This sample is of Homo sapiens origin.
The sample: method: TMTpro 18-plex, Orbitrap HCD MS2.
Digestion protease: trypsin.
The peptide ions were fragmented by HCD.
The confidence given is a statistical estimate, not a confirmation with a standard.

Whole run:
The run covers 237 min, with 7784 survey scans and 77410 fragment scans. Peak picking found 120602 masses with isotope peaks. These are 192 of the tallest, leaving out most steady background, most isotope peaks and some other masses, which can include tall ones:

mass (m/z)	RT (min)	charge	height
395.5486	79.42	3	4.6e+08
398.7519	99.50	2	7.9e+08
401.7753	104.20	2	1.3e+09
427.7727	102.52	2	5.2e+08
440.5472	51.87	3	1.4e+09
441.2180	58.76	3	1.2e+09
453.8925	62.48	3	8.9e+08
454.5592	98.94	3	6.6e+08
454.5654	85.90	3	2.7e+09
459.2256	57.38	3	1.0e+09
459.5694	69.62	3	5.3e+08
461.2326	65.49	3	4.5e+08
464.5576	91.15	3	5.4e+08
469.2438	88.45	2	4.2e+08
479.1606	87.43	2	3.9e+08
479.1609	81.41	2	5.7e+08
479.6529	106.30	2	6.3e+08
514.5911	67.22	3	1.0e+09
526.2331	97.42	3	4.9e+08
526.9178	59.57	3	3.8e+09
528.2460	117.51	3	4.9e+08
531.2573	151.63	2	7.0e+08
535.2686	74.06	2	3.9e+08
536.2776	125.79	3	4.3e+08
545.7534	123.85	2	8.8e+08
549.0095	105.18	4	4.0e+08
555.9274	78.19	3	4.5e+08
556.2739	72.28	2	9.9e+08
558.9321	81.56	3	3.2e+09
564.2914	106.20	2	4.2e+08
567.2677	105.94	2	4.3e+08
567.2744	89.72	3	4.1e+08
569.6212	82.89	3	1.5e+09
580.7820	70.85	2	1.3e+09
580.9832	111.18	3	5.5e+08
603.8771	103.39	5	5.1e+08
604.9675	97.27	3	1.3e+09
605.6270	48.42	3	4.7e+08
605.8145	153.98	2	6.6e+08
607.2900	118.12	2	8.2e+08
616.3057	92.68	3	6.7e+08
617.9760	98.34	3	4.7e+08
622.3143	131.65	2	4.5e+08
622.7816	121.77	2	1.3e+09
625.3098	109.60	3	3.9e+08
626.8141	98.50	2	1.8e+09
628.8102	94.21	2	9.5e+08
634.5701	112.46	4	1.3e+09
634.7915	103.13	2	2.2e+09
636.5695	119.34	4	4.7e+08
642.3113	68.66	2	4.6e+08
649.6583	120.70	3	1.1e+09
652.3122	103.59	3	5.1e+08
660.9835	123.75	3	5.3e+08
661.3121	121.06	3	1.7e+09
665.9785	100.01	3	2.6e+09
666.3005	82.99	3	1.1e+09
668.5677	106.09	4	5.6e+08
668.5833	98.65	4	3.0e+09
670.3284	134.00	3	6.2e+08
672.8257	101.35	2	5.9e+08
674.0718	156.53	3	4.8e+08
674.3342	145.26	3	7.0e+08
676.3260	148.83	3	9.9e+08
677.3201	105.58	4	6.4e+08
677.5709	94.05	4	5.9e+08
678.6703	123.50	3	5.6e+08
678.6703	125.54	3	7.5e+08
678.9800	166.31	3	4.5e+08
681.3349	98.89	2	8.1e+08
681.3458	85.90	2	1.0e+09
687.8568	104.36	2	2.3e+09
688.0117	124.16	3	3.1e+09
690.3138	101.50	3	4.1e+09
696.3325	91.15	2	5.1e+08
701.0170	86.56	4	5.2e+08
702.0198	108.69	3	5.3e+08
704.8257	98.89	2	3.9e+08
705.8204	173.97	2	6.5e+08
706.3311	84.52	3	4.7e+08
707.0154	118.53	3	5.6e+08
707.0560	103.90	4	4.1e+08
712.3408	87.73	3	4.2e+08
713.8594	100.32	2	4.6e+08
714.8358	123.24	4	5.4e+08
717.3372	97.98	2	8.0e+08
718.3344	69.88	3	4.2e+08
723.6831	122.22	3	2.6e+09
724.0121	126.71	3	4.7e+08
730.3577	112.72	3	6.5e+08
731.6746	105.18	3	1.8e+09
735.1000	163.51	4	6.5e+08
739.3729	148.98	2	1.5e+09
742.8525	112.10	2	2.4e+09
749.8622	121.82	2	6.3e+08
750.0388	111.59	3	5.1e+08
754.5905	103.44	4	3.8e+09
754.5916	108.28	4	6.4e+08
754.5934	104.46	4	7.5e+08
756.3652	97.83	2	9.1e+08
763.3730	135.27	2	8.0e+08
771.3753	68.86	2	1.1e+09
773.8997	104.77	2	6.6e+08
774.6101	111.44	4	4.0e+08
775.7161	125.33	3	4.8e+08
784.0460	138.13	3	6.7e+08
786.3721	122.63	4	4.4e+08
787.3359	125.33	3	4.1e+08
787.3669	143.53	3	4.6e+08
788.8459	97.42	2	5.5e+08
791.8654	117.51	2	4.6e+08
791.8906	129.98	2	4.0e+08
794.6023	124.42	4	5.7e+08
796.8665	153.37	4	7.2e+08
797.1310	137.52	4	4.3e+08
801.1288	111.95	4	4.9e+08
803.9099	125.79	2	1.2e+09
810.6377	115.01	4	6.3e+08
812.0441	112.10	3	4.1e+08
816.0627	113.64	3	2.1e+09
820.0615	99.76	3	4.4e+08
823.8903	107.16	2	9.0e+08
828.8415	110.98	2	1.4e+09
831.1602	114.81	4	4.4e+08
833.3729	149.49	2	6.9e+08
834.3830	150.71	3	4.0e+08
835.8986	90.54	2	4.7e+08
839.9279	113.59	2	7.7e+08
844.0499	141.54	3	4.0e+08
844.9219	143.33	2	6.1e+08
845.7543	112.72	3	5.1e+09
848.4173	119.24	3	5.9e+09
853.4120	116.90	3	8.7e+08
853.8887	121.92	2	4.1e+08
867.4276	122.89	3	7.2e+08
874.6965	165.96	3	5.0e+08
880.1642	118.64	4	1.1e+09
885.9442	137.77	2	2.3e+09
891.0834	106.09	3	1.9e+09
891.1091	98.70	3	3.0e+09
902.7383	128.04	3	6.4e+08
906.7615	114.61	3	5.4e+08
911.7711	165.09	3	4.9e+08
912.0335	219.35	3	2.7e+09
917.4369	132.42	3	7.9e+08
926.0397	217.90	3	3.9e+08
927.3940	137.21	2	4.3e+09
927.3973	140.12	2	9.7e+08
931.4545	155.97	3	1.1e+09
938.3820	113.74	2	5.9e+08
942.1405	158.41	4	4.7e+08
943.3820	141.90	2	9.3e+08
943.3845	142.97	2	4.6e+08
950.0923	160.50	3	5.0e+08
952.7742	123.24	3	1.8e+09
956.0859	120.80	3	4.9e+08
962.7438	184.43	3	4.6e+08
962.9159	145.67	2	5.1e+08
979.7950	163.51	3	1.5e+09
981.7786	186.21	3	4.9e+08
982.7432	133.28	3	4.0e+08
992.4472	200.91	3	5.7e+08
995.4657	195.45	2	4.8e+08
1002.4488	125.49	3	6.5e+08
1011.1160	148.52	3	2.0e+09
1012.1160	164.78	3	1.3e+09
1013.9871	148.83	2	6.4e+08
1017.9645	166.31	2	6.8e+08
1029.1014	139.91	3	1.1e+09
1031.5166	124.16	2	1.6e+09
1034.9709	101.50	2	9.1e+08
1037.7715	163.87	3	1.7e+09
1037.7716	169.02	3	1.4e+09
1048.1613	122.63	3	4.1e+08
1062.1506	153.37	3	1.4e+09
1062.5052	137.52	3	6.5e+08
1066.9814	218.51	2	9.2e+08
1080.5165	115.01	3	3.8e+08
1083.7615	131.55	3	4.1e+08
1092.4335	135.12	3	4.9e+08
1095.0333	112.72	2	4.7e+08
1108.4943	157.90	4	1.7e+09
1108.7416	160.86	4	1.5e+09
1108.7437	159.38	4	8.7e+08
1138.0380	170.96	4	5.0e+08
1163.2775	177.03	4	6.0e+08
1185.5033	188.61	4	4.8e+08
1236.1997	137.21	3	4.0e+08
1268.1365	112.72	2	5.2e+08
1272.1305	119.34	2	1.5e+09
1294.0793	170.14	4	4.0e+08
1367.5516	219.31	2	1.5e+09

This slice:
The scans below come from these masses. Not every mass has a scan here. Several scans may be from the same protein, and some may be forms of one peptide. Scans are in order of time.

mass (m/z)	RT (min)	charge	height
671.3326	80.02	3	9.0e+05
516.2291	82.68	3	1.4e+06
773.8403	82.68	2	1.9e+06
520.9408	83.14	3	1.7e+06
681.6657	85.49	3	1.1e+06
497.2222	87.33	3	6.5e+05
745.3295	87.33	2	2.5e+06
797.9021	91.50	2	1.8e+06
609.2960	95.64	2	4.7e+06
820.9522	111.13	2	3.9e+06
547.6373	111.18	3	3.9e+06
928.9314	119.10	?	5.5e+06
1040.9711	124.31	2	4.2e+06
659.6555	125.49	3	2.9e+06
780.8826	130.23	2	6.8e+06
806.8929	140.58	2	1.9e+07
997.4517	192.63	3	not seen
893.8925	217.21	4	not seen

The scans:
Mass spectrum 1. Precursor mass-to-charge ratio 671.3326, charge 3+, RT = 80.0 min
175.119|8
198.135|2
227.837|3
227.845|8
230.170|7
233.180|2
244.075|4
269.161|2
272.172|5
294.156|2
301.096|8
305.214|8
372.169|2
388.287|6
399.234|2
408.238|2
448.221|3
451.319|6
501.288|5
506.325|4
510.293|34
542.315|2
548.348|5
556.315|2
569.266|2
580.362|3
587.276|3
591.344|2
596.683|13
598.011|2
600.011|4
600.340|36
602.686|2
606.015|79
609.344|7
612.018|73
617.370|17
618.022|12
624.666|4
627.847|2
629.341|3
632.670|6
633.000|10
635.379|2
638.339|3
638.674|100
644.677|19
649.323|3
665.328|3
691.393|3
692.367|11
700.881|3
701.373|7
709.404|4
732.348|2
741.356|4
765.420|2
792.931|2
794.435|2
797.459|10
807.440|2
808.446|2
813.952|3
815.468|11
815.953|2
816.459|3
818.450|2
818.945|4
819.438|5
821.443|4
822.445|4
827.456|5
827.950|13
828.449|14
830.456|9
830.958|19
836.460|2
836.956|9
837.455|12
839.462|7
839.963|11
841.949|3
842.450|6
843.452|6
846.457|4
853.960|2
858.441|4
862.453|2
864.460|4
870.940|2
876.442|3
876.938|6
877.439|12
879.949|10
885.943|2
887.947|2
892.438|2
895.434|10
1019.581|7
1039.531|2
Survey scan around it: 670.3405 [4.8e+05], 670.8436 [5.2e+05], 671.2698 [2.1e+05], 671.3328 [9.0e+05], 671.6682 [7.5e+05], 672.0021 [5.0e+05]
Peaks accounted for: prec-H3PO4 3+ = 638.674 | y8-H3PO4 2+ = 600.340 | y6 2+ = 510.293 | b3-H3PO4 = 617.370 | b5-H3PO4 = 895.434 | whole tag = 305.214 | y6 = 1019.581 | y1 = 451.319 | b2 = 548.348 | y6-H2O 2+ = 501.288 | y3 = 709.404 | prec-H2O 3+ = 665.328 | b5-H3PO4 2+ = 448.221 | y8 2+ = 649.323 | y3-H2O = 691.393 | y2 = 580.362 | int. PGREE = 569.266 | b10-H3PO4 2+ = 732.348
Ranking:
1. [TMTpro]-SRS[Phospho]PT[Phospho]PGREEK[TMTpro] | likely
Source protein: CLK4-associating serine/arginine rich protein (CLASRP, Q8N2M8), if the peptide is right

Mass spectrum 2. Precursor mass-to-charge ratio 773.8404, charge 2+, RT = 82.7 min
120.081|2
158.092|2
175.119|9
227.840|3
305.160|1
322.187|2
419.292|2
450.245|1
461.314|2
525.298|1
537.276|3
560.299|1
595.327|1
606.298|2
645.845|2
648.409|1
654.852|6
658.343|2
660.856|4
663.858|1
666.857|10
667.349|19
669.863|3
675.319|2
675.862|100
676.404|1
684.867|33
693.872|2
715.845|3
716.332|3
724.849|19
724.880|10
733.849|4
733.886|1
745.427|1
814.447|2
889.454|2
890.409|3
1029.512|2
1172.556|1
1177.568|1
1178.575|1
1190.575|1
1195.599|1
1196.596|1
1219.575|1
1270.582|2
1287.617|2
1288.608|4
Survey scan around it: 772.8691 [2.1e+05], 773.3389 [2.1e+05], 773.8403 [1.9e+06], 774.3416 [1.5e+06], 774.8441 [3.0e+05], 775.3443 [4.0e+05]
Peaks accounted for: prec-H3PO4 2+ = 724.849 | y1 = 175.119 | y4 = 537.276 | y2 = 322.187 | b1 = 461.314 | y5-H3PO4 = 606.298 | y1-NH3 = 158.092 | F immonium = 120.081 | b4-H3PO4 = 745.427 | y3 = 450.245 | b3 = 676.404 | y2-NH3 = 305.160 | a3 = 648.409
Ranking:
1. [TMTpro]-RSQS[Phospho]S[Phospho]SQFR | very likely
Source protein: Serine/threonine-protein phosphatase 2A 56 kDa regulatory subunit epsilon isoform (PPP2R5E, Q16537)

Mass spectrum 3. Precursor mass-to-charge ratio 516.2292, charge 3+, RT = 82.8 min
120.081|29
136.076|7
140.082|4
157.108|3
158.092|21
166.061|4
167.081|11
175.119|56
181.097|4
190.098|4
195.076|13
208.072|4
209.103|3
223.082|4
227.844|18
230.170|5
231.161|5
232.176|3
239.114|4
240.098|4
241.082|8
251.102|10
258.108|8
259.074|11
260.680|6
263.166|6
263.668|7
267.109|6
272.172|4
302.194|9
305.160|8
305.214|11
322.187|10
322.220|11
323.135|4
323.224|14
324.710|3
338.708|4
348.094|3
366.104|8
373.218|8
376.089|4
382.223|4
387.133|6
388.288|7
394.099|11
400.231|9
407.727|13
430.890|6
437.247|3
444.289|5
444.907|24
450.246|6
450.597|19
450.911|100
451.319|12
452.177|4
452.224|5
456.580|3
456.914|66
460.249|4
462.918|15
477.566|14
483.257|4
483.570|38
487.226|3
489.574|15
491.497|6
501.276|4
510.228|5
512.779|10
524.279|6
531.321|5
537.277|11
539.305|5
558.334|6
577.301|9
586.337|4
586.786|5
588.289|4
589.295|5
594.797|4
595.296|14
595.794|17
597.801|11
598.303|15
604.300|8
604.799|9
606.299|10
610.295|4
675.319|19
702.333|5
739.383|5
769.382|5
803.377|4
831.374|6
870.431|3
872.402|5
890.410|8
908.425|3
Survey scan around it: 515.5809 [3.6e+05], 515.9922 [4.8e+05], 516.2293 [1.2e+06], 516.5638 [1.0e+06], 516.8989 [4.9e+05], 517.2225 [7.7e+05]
Same neutral mass as scan 2, at another charge and at about the same time. The peaks in common include scan 2's y1, y2, y3 and y4.
Peaks accounted for: y1 = 175.119 | prec-H3PO4 3+ = 483.570 | F immonium = 120.081 | y1-NH3 = 158.092 | whole tag = 305.214 | y4 = 537.277 | y5-H3PO4 = 606.299 | y2 = 322.187 | y2-NH3 = 305.160 | b4-H3PO4 2+ = 373.218 | y3 = 450.246 | prec-H2O 3+ = 510.228 | b2-NH3 = 531.321 | b1 2+ = 231.161 | b3 2+ = 338.708 | y1-H2O = 157.108
Ranking:
1. [TMTpro]-RSQS[Phospho]S[Phospho]SQFR | very likely
Source protein: Serine/threonine-protein phosphatase 2A 56 kDa regulatory subunit epsilon isoform (PPP2R5E, Q16537)

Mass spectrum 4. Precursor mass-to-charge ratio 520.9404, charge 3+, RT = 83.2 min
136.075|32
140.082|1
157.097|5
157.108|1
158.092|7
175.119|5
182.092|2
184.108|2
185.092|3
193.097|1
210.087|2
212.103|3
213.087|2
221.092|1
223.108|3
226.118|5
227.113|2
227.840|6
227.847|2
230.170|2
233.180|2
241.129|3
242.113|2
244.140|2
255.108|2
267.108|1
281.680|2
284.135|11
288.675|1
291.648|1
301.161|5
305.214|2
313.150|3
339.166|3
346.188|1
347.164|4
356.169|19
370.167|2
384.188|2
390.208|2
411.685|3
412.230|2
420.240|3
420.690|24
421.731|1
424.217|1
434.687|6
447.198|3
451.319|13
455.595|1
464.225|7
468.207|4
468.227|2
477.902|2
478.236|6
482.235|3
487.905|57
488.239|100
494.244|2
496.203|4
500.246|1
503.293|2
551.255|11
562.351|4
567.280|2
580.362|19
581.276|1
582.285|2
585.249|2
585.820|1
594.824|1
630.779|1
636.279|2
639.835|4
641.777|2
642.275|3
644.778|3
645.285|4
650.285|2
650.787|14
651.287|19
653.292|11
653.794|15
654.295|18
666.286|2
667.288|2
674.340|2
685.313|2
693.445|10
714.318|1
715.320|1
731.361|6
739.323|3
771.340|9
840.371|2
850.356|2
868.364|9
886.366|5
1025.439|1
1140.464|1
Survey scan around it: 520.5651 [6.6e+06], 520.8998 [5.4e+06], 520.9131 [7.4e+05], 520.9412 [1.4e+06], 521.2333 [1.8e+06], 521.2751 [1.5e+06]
Peaks accounted for: y2 = 580.362 | y1 = 451.319 | y3 = 693.445 | b5 = 868.364 | y2-H2O = 562.351 | b4 = 739.323 | whole tag = 305.214 | y2-H2O 2+ = 281.680 | a5 = 840.371 | b5-H2O = 850.356
Ranking:
1. [TMTpro]-GDM[Oxidation]DELEK[TMTpro] | very likely
Source protein: Structural maintenance of chromosomes protein 1A (SMC1A, Q14683)

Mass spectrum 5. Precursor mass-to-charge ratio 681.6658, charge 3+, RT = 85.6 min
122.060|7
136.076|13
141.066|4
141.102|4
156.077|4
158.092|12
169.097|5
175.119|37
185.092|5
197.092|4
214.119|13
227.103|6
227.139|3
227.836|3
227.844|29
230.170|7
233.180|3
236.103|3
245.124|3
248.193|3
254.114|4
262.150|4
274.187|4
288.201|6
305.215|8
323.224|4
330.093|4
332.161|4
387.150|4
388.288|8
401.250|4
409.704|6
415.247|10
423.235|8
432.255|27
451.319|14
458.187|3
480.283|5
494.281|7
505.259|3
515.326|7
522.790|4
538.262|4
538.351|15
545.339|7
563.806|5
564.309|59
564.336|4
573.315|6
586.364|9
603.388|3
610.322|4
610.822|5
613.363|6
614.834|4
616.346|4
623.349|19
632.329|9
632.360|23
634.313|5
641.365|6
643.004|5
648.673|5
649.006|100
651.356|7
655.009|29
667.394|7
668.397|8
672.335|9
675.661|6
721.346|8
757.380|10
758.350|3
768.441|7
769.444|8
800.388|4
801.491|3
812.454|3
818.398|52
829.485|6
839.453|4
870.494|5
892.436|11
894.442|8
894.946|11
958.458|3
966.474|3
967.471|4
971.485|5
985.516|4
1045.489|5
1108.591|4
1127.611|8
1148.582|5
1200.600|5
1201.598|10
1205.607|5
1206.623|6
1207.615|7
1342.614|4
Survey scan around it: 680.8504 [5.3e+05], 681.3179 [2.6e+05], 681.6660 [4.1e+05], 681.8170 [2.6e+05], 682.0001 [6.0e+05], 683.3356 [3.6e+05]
Peaks accounted for: prec-H3PO4 3+ = 649.006 | b9-H3PO4 2+ = 564.309 | y8 = 818.398 | y1 = 175.119 | y4 = 432.255 | y1-NH3 = 158.092 | b5 2+ = 415.247 | b13-H3PO4 2+ = 757.380 | b3-NH3 = 586.364 | b9-H3PO4 = 1127.611 | whole tag = 305.215 | y7 = 721.346 | b7 2+ = 494.281 | b2-NH3 = 515.326 | b5 = 829.485 | prec-H2O 3+ = 675.661 | y8 2+ = 409.704 | int. PE = 227.103 | y11-H3PO4 = 1045.489 | int. PS = 185.092 | y6 = 634.313 | int. AP = 169.097 | b8 2+ = 522.790 | int. PSSD = 387.150 | y2 = 262.150 | y14-H3PO4 = 1342.614 | y8-H2O = 800.388 | int. AP-CO = 141.102 | y2-NH3 = 245.124 | int. PSSDA = 458.187 | b3 = 603.388 | a5 = 801.491 | y10-H3PO4 = 958.458 | b5-NH3 = 812.454
Ranking:
1. [TMTpro]-RAAPEASGT[Phospho]PSSDAVSR | near certain
Source protein: Coronin-1A (CORO1A, P31146)

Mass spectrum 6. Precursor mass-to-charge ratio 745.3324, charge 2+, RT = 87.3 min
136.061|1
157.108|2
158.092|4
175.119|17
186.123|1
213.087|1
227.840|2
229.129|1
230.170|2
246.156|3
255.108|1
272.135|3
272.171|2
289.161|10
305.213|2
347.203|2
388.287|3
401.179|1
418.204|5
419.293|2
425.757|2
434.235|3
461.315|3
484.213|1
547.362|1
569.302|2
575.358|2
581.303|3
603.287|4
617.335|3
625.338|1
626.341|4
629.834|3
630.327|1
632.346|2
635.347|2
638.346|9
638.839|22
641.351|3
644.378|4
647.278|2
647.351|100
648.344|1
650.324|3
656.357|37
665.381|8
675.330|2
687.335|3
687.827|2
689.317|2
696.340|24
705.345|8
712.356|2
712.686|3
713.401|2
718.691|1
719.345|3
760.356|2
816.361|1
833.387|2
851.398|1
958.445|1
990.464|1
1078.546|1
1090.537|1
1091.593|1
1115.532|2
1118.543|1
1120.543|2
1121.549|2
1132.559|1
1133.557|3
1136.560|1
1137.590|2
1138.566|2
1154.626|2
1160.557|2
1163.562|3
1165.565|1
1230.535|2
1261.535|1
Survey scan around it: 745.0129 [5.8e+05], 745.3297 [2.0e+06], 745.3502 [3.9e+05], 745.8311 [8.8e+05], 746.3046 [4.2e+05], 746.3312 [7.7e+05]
Peaks accounted for: prec-H3PO4 2+ = 696.340 | y1 = 175.119 | b3-H3PO4 = 644.378 | y1-NH3 = 158.092 | y5 = 581.303 | y6-H3PO4 = 650.324 | y2 = 246.156 | b1 = 461.315 | y4 = 434.235 | y3 = 347.203 | whole tag = 305.213 | y1-H2O = 157.108 | b2 = 575.358 | a2 = 547.362 | y2-NH3 = 229.129 | b5-H3PO4 = 958.445
Ranking:
1. [TMTpro]-RNS[Phospho]S[Phospho]FSTAR | near certain
Source protein: SH3 and PX domain-containing protein 2A (SH3PXD2A, Q5TCZ1)

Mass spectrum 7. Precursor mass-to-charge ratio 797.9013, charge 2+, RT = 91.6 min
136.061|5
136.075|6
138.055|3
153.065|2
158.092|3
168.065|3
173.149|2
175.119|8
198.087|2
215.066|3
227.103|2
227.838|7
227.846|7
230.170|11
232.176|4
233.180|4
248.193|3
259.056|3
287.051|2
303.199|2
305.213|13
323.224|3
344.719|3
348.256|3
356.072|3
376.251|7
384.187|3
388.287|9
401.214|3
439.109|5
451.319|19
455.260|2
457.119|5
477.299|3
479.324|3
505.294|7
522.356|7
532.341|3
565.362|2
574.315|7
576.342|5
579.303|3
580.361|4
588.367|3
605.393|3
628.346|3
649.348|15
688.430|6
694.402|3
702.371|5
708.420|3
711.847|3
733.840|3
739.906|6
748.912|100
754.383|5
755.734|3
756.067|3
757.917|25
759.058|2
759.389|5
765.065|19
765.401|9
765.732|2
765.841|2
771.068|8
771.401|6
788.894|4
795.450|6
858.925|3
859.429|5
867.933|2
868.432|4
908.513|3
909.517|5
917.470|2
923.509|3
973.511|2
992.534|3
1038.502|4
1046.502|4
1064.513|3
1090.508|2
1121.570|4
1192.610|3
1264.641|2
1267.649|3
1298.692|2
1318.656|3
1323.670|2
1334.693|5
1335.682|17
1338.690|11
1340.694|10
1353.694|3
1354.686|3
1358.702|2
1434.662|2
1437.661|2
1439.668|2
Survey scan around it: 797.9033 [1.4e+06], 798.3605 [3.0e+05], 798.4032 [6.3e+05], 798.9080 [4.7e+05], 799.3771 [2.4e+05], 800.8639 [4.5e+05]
Peaks accounted for: prec-H3PO4 2+ = 748.912 | y1 = 451.319 | whole tag = 305.213 | b1 = 376.251 | b3-H3PO4 = 574.315 | b2 = 505.294 | y4 = 795.450 | b4-H3PO4 = 702.371 | prec-H2O 2+ = 788.894 | y2 = 580.361 | y7-H3PO4 = 1121.570 | b7-H3PO4 = 1046.502 | y6-H3PO4 = 992.534 | y5 = 923.509 | a1 = 348.256 | a2 = 477.299 | y3 = 708.420 | y6 = 1090.508 | b6-H3PO4 = 917.470
Ranking:
1. [TMTpro]-AES[Phospho]QSQEK[TMTpro] | near certain
Source protein: SH3 and PX domain-containing protein 2A (SH3PXD2A, Q5TCZ1)

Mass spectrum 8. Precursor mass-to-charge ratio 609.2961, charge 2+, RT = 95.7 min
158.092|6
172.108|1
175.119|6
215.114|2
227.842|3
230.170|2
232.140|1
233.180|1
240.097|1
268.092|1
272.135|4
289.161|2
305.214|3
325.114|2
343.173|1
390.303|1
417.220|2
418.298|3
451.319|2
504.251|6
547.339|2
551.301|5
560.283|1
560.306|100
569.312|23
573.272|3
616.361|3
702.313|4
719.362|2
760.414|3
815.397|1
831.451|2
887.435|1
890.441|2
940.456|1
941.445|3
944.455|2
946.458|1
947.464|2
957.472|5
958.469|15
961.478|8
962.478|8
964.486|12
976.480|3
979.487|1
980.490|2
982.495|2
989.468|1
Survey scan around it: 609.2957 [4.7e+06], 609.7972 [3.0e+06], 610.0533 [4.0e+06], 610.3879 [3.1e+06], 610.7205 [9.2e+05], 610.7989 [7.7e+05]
Peaks accounted for: prec-H3PO4 2+ = 560.306 | y6 = 504.251 | y1 = 175.119 | y1-NH3 = 158.092 | y3-NH3 = 272.135 | y8-H3PO4 = 702.313 | b1 = 418.298 | b3-H3PO4 = 616.361 | b5-H3PO4 = 760.414 | y7-H3PO4 = 573.272 | whole tag = 305.214 | y2-NH3 = 215.114 | y5 = 417.220 | b2 = 547.339 | b6-H3PO4 = 831.451 | y3 = 289.161 | a1 = 390.303 | y2 = 232.140 | y4-NH3 = 343.173
Ranking:
1. [TMTpro]-LES[Phospho]SGAGGR | near certain
Source protein: Myeloid leukemia factor 2 (MLF2, Q15773)

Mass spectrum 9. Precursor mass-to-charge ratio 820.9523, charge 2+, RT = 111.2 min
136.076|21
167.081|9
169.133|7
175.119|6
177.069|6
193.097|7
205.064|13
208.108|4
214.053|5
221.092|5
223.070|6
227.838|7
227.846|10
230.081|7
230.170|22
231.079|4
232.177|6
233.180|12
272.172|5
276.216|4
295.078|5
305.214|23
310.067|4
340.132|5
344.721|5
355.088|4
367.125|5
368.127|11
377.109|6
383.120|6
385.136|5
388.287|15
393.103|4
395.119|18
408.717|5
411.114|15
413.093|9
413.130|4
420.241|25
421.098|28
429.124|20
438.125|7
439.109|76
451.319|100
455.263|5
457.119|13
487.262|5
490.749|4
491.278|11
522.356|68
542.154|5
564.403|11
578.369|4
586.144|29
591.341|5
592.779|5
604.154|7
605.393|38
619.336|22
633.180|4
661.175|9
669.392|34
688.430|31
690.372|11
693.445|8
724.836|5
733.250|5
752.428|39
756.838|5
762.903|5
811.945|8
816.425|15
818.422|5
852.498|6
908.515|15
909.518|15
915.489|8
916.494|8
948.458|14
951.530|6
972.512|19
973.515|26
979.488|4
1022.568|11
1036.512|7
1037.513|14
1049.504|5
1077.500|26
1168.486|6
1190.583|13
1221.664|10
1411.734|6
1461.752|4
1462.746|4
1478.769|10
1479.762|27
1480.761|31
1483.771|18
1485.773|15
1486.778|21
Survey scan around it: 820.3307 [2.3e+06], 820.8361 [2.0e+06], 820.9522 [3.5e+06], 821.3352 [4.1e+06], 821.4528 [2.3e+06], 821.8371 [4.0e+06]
Peaks accounted for: y1 = 451.319 | b7 = 1077.500 | b1 = 420.241 | whole tag = 305.214 | b3 = 619.336 | b6 = 948.458 | b8 = 1190.583 | b4 = 690.372 | y2 = 564.403 | b2 = 491.278 | y6 = 1022.568 | y8 = 1221.664 | y3 = 693.445 | prec-H2O 2+ = 811.945 | y5 = 951.530 | a7 = 1049.504 | a3 = 591.341
Ranking:
1. [TMTpro]-DAQAEEEIK[TMTpro] | near certain
Source protein: Structural maintenance of chromosomes protein 1A (SMC1A, Q14683)

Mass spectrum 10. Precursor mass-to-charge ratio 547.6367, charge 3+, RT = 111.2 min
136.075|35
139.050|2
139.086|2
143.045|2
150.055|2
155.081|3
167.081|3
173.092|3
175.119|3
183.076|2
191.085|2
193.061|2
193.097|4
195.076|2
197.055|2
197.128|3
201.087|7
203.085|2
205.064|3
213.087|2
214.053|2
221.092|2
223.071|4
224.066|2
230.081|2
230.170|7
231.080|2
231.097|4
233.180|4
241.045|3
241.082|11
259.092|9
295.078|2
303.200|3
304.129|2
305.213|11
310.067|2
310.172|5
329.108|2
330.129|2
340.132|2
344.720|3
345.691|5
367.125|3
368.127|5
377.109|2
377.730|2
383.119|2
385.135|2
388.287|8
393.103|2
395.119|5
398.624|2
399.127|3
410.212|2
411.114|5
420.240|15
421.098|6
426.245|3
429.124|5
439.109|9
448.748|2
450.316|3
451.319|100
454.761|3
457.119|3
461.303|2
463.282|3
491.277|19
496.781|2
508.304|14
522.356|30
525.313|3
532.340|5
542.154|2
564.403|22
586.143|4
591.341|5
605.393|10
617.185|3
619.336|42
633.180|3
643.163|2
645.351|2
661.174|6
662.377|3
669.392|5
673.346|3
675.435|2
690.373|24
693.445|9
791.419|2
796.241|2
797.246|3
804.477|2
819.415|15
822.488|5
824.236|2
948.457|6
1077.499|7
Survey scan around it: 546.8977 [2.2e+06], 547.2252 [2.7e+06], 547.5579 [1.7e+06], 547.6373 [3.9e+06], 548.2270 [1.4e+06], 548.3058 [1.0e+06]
Same neutral mass as scan 9, in a different charge state and at about the same time. Shared peaks include scan 9's b2, b3, b4, b6, b7, y1, y2 and y3.
Peaks accounted for: y1 = 451.319 | b3 = 619.336 | b4 = 690.373 | y2 = 564.403 | b2 = 491.277 | b5 = 819.415 | b1 = 420.240 | int. EE-H2O = 241.082 | whole tag = 305.213 | y3 = 693.445 | int. EE = 259.092 | int. AE = 201.087 | b7 = 1077.499 | b6 = 948.457 | a3 = 591.341 | y4 = 822.488 | int. EE-CO = 231.097 | b4-NH3 = 673.346 | a4 = 662.377 | int. AE-CO = 173.092 | a2 = 463.282 | y3-H2O = 675.435 | y4-H2O = 804.477 | a5 = 791.419 | int. AEE = 330.129 | int. AE-H2O = 183.076
Ranking:
1. [TMTpro]-DAQAEEEIK[TMTpro] | near certain
Source protein: Structural maintenance of chromosomes protein 1A (SMC1A, Q14683)

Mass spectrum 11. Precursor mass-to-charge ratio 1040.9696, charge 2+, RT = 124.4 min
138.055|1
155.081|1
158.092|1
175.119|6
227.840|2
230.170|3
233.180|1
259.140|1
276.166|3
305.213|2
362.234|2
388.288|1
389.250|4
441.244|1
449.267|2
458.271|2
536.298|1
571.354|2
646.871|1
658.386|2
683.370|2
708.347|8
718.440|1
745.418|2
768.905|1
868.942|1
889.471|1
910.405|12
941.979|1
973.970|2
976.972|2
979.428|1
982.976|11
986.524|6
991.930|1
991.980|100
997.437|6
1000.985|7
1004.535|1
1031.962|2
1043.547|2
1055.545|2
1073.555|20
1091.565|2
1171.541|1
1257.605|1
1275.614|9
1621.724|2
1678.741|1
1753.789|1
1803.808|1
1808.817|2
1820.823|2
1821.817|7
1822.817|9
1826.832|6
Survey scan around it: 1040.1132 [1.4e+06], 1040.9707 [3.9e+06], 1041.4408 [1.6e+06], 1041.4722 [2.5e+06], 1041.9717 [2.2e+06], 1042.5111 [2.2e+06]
Peaks accounted for: prec-H3PO4 2+ = 991.980 | y11-H3PO4 = 1073.555 | b7 = 910.405 | y13-H3PO4 = 1275.614 | b5 = 708.347 | y10-H3PO4 = 986.524 | y1 = 175.119 | b8 = 997.437 | y3 = 389.250 | y2 = 276.166 | prec-H2O 2+ = 1031.962 | y4-H3PO4 = 458.271 | whole tag = 305.213 | y6-H3PO4 = 658.386 | y5-H3PO4 = 571.354 | b2 = 449.267 | b1 = 362.234 | y7-H3PO4 = 745.418 | y17-H3PO4 = 1621.724 | y1-NH3 = 158.092 | b8-H2O = 979.428 | y9-H3PO4 = 889.471 | y11 = 1171.541 | b3 = 536.298 | int. PG = 155.081 | y2-NH3 = 259.140
Ranking:
1. [TMTpro]-GSSGDSDSPGSSSLS[Phospho]LTR | very likely
2. [TMTpro]-GSSGDSDSPGSSS[Phospho]LSLTR | long shot
Positional isomers that this scan does not fully resolve.
Source protein: SH3 and PX domain-containing protein 2A (SH3PXD2A, Q5TCZ1)

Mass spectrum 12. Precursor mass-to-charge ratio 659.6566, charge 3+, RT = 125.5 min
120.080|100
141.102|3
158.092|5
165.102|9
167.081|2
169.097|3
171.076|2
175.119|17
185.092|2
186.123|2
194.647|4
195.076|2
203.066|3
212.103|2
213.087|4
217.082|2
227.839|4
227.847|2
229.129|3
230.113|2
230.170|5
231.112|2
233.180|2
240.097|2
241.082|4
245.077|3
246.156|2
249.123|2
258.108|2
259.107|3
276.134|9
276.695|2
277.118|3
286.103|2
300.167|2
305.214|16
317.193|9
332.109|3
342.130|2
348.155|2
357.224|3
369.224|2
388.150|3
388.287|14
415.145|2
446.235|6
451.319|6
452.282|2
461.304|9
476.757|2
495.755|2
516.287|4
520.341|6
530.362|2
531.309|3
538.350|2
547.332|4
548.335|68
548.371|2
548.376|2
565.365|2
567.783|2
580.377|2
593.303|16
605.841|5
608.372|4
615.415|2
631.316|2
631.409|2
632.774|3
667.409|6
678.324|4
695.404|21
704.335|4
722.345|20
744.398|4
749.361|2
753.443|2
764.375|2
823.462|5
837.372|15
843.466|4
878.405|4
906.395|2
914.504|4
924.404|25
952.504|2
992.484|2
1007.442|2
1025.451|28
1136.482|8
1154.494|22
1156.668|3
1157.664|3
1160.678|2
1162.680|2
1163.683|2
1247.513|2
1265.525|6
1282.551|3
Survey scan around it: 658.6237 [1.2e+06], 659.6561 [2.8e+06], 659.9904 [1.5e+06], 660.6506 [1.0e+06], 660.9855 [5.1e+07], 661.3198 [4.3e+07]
Peaks accounted for: F immonium = 120.080 | b2 = 548.335 | y9 = 1025.451 | y8 = 924.404 | y10 = 1154.494 | b3 = 695.404 | y6 = 722.345 | y1 = 175.119 | whole tag = 305.214 | y5 = 593.303 | y7 = 837.372 | y3 = 317.193 | int. FQ = 276.134 | y10-H2O = 1136.482 | a2 = 520.341 | y11-NH3 = 1265.525 | a3 = 667.409 | y4 = 446.235 | b4 = 823.462 | y1-NH3 = 158.092 | y6-H2O = 704.335 | int. EF = 277.118 | y11 = 1282.551 | int. DE = 245.077 | int. SDE = 332.109 | y2-NH3 = 229.129 | b2-NH3 = 531.309 | int. EF-H2O = 259.107 | y11-H2O 2+ = 632.774 | int. SD = 203.066 | y2 = 246.156 | int. EF-CO = 249.123 | int. K[TMTpro]F = 580.377 | y8-H2O = 906.395 | b5 = 952.504 | int. QE-H2O = 240.097 | y9-H2O = 1007.442 | b5 2+ = 476.757 | int. QE = 258.108 | int. QE-CO = 230.113 | y3-NH3 = 300.167 | int. DE-CO = 217.082 | int. FEA = 348.155
Ranking:
1. DK[TMTpro]FQETSDEFEAAR | near certain
Source protein: Structural maintenance of chromosomes protein 1A (SMC1A, Q14683)

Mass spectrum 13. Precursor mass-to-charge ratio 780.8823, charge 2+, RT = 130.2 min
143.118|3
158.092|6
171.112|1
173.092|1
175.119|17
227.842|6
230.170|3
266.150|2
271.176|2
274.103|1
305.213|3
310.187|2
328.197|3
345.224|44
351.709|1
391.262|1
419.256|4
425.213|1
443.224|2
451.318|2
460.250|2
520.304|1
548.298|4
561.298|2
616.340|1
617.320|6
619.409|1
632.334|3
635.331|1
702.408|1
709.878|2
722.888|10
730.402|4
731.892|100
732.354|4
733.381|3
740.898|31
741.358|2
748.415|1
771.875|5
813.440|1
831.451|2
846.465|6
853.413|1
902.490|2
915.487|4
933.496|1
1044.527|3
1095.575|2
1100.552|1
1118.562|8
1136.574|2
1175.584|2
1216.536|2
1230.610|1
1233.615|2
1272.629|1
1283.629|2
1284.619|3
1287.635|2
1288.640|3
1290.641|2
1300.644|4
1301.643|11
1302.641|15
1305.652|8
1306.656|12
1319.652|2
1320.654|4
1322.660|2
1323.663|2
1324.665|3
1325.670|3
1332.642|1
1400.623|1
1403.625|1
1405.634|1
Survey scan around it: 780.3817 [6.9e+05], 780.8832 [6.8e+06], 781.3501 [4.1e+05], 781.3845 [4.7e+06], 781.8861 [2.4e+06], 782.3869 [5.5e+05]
Peaks accounted for: prec-H3PO4 2+ = 731.892 | y3 = 345.224 | y1 = 175.119 | b8-H3PO4 = 1118.562 | y8 = 846.465 | b3-H3PO4 = 617.320 | y1-NH3 = 158.092 | prec-H2O 2+ = 771.875 | b1 = 419.256 | b4-H3PO4 = 730.402 | y9-H3PO4 = 915.487 | b2 = 548.298 | y7 = 733.381 | y6 = 632.334 | int. GL-CO = 143.118 | y10-H3PO4 = 1044.527 | whole tag = 305.213 | y3-NH3 = 328.197 | b5-H3PO4 = 831.451 | y5 = 561.298 | y2-NH3 = 271.176 | y4 = 460.250 | y4-NH3 = 443.224 | b6-H3PO4 = 902.490 | b9-H3PO4 = 1175.584 | b8 = 1216.536 | int. TDG = 274.103 | a2 = 520.304 | int. GL = 171.112 | int. TA = 173.092 | a1 = 391.262
Ranking:
1. [TMTpro]-NES[Phospho]LTATDGLR | very likely
Source protein: SH3 and PX domain-containing protein 2A (SH3PXD2A, Q5TCZ1)

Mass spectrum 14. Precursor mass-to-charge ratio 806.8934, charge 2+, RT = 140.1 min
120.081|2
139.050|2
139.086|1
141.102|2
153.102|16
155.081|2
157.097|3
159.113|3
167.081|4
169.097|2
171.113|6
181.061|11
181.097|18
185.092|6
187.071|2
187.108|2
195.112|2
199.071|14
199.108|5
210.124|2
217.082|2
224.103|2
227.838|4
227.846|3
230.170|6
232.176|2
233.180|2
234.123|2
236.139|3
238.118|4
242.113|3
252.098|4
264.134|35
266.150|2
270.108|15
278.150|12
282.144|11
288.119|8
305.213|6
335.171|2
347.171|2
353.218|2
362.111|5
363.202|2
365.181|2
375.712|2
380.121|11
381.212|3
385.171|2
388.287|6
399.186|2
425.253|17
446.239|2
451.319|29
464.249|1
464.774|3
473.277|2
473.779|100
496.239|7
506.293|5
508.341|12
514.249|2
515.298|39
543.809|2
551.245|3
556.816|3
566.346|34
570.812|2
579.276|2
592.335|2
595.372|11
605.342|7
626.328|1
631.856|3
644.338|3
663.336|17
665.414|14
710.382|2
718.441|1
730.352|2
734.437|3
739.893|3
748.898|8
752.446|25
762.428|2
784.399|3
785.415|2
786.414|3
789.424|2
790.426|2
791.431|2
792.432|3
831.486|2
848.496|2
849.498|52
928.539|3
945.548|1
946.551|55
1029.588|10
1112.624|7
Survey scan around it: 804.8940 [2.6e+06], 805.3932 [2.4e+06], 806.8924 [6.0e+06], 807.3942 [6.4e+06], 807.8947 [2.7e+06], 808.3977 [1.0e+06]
Peaks accounted for: y6 2+ = 473.779 | y6 = 946.551 | y5 = 849.498 | y7-H3PO4 2+ = 515.298 | int. PPS-H2O = 264.134 | y2 = 566.346 | y1 = 451.319 | y4 = 752.446 | int. PT-H2O = 181.097 | y9 2+ = 663.336 | b3-H2O = 270.108 | b2-H2O = 199.071 | y3 = 665.414 | int. PPS = 282.144 | int. PTT[Phospho] = 380.121 | y7-H3PO4 = 1029.588 | b3 = 288.119 | int. PPSVD = 496.239 | int. PS = 185.092 | whole tag = 305.213 | int. PT-CO = 171.113 | int. PTT[Phospho]-H2O = 362.111 | int. PT = 199.108 | int. PS-H2O = 167.081 | int. PS-CO = 157.097 | int. SV-CO = 159.113 | y6-H2O 2+ = 464.774 | y4-H2O = 734.437 | y6-H2O = 928.539 | int. PPSV = 381.212 | y5-H2O = 831.486 | int. PSVD = 399.186 | int. PP = 195.112 | int. SV = 187.108 | int. AP = 169.097 | b2 = 217.082 | b4 = 385.171 | int. AP-CO = 141.102
Ranking:
1. [Acetyl]-SSAPTT[Phospho]PPSVDK[TMTpro] | very likely
Source protein: Serine/threonine-protein phosphatase 2A 56 kDa regulatory subunit epsilon isoform (PPP2R5E, Q16537)

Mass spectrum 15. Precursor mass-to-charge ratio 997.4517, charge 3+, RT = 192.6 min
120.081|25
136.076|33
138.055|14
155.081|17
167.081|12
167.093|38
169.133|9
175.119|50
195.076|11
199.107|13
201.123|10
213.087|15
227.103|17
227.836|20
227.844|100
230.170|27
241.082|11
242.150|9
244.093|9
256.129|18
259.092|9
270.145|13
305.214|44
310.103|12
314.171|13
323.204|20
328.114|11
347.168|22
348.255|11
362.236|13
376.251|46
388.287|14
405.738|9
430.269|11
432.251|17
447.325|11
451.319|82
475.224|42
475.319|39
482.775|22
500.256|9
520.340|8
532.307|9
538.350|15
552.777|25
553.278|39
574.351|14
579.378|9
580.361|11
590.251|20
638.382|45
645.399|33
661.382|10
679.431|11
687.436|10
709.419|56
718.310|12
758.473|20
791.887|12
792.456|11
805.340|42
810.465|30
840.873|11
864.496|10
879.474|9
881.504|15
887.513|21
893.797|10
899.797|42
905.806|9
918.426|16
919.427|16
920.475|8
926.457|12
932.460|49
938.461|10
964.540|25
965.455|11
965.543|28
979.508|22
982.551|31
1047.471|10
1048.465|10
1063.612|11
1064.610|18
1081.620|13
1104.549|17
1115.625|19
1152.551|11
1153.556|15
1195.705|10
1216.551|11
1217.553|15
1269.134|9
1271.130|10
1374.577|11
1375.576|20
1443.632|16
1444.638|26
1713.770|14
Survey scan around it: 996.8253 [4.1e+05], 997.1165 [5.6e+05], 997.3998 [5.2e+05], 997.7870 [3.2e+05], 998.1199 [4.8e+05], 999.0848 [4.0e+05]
Peaks accounted for: b4 = 709.419 | y1 = 175.119 | b3 = 638.382 | whole tag = 305.214 | y4 = 475.224 | y7 = 805.340 | b2 = 475.319 | Y immonium = 136.076 | b7 = 982.551 | b5 = 810.465 | b7-H2O M+1 = 965.543 | y13-H3PO4 M+1 = 1444.638 | b7-H2O = 964.540 | y3 = 347.168 | y5 = 590.251 | b8-H2O M+1 = 1064.610 | y8 M+1 = 919.427 | y13-H3PO4 = 1443.632 | y8 = 918.426 | b6 = 881.504 | b1 = 362.236 | b8 = 1081.620 | y6 = 718.310 | b8-H2O = 1063.612 | b5-H2O = 792.456 | a2 = 447.325 | y9 M+1 = 1048.465 | y9 = 1047.471
Ranking:
1. [TMTpro]-GLYATATVISS[Phospho]PS[Phospho]TEELSQDQGDR at M+1 | long shot
2. [TMTpro]-GLYATATVIS[Phospho]S[Phospho]PSTEELSQDQGDR at M+1 | long shot
3. [TMTpro]-GLYATATVISS[Phospho]PST[Phospho]EELSQDQGDR at M+1 | long shot
4. [TMTpro]-GLYATATVIS[Phospho]SPS[Phospho]TEELSQDQGDR at M+1 | long shot
Positional isomers that this scan does not fully resolve.
Source protein: Rap guanine nucleotide exchange factor 2 (RAPGEF2, Q9Y4G8)

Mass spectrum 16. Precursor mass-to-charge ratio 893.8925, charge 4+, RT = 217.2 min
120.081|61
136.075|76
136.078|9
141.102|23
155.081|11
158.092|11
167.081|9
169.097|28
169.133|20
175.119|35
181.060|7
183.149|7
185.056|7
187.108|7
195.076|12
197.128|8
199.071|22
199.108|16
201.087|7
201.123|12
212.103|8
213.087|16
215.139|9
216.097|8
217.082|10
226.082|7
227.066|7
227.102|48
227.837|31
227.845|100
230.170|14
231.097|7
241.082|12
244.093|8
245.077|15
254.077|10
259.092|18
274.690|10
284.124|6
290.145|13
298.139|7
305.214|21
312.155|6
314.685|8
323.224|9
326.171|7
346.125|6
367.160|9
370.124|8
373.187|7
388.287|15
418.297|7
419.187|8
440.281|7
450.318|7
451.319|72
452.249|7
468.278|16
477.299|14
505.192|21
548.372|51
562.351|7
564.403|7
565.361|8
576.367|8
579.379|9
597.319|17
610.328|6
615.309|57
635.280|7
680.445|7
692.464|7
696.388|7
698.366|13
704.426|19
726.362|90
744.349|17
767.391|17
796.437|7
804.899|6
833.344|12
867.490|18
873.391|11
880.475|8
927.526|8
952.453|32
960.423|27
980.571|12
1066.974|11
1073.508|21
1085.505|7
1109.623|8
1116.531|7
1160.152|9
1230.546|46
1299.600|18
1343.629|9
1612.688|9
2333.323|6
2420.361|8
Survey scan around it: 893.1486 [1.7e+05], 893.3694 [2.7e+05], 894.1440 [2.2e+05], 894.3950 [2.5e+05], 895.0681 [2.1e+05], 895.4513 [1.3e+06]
Peaks accounted for: b3 = 726.362 | Y immonium = 136.075 | F immonium = 120.081 | y5 = 615.309 | b7 = 1230.546 | y1 = 175.119 | b5 = 952.453 | y8 = 960.423 | whole tag = 305.214 | int. PEYD = 505.192 | y9 = 1073.508 | y11 = 1299.600 | y6 = 744.349 | b2 = 597.319 | b1 = 468.278 | y2 = 290.145 | a3 = 698.366 | y7 = 873.391 | y1-NH3 = 158.092 | y14-H3PO4 = 1612.688 | b8 = 1343.629 | y3 = 419.187 | int. PAFG = 373.187 | int. PAFGFD = 635.280 | int. DIP = 326.171 | a1 = 440.281 | int. SEE = 346.125
Ranking:
1. [TMTpro]-YEEPEYDIPAFGFDS[Phospho]EPELSEEPVEDR | near certain
Source protein: SH3 and PX domain-containing protein 2A (SH3PXD2A, Q5TCZ1)

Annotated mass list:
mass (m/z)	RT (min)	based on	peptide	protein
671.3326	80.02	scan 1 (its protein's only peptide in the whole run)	[TMTpro]-SRS[Phospho]PT[Phospho]PGREEK[TMTpro] (uncertain)	CLASRP, if the peptide is right (rests on one peptide)
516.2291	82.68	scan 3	[TMTpro]-RSQS[Phospho]S[Phospho]SQFR	PPP2R5E
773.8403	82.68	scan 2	[TMTpro]-RSQS[Phospho]S[Phospho]SQFR	PPP2R5E
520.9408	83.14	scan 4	[TMTpro]-GDM[Oxidation]DELEK[TMTpro]	SMC1A
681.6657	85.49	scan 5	[TMTpro]-RAAPEASGT[Phospho]PSSDAVSR	CORO1A
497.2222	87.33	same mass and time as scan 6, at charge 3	[TMTpro]-RNS[Phospho]S[Phospho]FSTAR	SH3PXD2A
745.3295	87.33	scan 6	[TMTpro]-RNS[Phospho]S[Phospho]FSTAR	SH3PXD2A
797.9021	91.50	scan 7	[TMTpro]-AES[Phospho]QSQEK[TMTpro]	SH3PXD2A
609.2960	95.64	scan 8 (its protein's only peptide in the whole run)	[TMTpro]-LES[Phospho]SGAGGR	MLF2 (rests on one peptide)
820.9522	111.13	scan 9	[TMTpro]-DAQAEEEIK[TMTpro]	SMC1A
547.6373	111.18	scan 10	[TMTpro]-DAQAEEEIK[TMTpro]	SMC1A
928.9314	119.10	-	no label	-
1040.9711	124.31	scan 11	[TMTpro]-GSSGDSDSPGSSSLS[Phospho]LTR (site uncertain)	SH3PXD2A
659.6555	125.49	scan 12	DK[TMTpro]FQETSDEFEAAR	SMC1A
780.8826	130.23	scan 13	[TMTpro]-NES[Phospho]LTATDGLR	SH3PXD2A
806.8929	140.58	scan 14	[Acetyl]-SSAPTT[Phospho]PPSVDK[TMTpro]	PPP2R5E
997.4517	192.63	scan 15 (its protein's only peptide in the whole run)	[TMTpro]-GLYATATVISS[Phospho]PS[Phospho]TEELSQDQGDR at M+1 (site uncertain)	RAPGEF2 (rests on one peptide)
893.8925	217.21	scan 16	[TMTpro]-YEEPEYDIPAFGFDS[Phospho]EPELSEEPVEDR	SH3PXD2A

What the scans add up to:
- Scans 2, 3 and 14: 2 peptides of Serine/threonine-protein phosphatase 2A 56 kDa regulatory subunit epsilon isoform (PPP2R5E, Q16537). These scans cover residues 2-13 and 29-37 of its 467 residues.
- Scans 4, 9, 10 and 12: 3 peptides of Structural maintenance of chromosomes protein 1A (SMC1A, Q14683). These scans cover residues 331-338, 992-1000 and 1036-1049 of its 1233 residues.
- Scans 6, 7, 11, 13 and 16: 5 peptides of SH3 and PX domain-containing protein 2A (SH3PXD2A, Q5TCZ1). These scans cover residues 553-579, 637-654, 765-772, 1000-1010 and 1014-1022 of its 1133 residues.